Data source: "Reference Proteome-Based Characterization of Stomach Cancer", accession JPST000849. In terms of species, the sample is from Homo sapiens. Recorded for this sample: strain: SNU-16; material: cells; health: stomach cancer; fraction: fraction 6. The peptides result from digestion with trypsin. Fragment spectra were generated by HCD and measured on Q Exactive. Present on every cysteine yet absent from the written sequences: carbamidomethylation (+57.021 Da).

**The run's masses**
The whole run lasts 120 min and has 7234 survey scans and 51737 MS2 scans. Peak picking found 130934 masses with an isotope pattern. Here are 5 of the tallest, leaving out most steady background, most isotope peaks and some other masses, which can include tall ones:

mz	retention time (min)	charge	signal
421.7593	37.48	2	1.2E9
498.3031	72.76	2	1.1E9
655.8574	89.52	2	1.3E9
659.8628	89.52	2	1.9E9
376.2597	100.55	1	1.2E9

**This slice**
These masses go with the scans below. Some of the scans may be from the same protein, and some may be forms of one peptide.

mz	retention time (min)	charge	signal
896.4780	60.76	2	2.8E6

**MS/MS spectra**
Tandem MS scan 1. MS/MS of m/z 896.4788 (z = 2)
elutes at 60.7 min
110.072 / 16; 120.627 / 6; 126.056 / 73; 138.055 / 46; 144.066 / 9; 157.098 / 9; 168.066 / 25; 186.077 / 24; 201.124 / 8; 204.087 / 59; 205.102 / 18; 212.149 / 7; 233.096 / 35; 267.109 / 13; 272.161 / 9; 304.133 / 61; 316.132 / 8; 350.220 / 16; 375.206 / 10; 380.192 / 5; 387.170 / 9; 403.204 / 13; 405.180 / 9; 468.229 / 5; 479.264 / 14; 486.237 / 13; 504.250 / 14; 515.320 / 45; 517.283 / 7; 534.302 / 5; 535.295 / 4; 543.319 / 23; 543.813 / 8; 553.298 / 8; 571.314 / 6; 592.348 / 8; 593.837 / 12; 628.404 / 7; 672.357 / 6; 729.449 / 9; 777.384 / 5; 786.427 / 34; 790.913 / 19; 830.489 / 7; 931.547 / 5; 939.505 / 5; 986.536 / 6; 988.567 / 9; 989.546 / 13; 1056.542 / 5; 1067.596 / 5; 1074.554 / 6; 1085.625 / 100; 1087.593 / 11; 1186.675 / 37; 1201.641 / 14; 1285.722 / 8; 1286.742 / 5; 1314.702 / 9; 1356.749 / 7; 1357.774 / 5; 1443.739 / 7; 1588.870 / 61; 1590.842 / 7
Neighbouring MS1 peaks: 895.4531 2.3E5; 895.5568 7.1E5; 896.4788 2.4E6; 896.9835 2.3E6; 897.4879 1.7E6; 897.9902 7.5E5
Proposed peptides:
  TMAVTPGTTTLPATVK with O-linked sugar of composition HexNAc1 (+203.079 Da) (unlocalised) | strong
Source protein: Host cell factor 1 (HCFC1, P51610)
Peak annotations: y5 = 515.320, y6 = 628.404, y7 = 729.449, y8 = 830.489, y9 = 931.547, y10 = 988.567, y11 = 1085.625, y11^2+ = 543.319, y12 = 1186.675, y12^2+ = 593.837, y13 = 1285.722, b2 = 233.096, b3 = 304.133, b4 = 403.204, b5 = 504.250, b11 = 1074.554, y11-H2O = 1067.596, y11-H2O^2+ = 534.302, b5-H2O = 486.237, b11-H2O = 1056.542, a2 = 205.102, a4 = 375.206, ox HexNAc fragment = 138.055, ox HexNAc fragment = 144.066, ox HexNAc-2H2O = 168.066, ox HexNAc-H2O = 186.077, ox HexNAc = 204.087, Y0 = 1588.870, int(VT) = 201.124, int(AVT) = 272.161, int(PGTTTL) = 571.314

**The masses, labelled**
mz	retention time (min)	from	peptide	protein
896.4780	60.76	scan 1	TMAVTPGTTTLPATVK with O-linked sugar of composition HexNAc1 (+203.079 Da); the site is not settled	HCFC1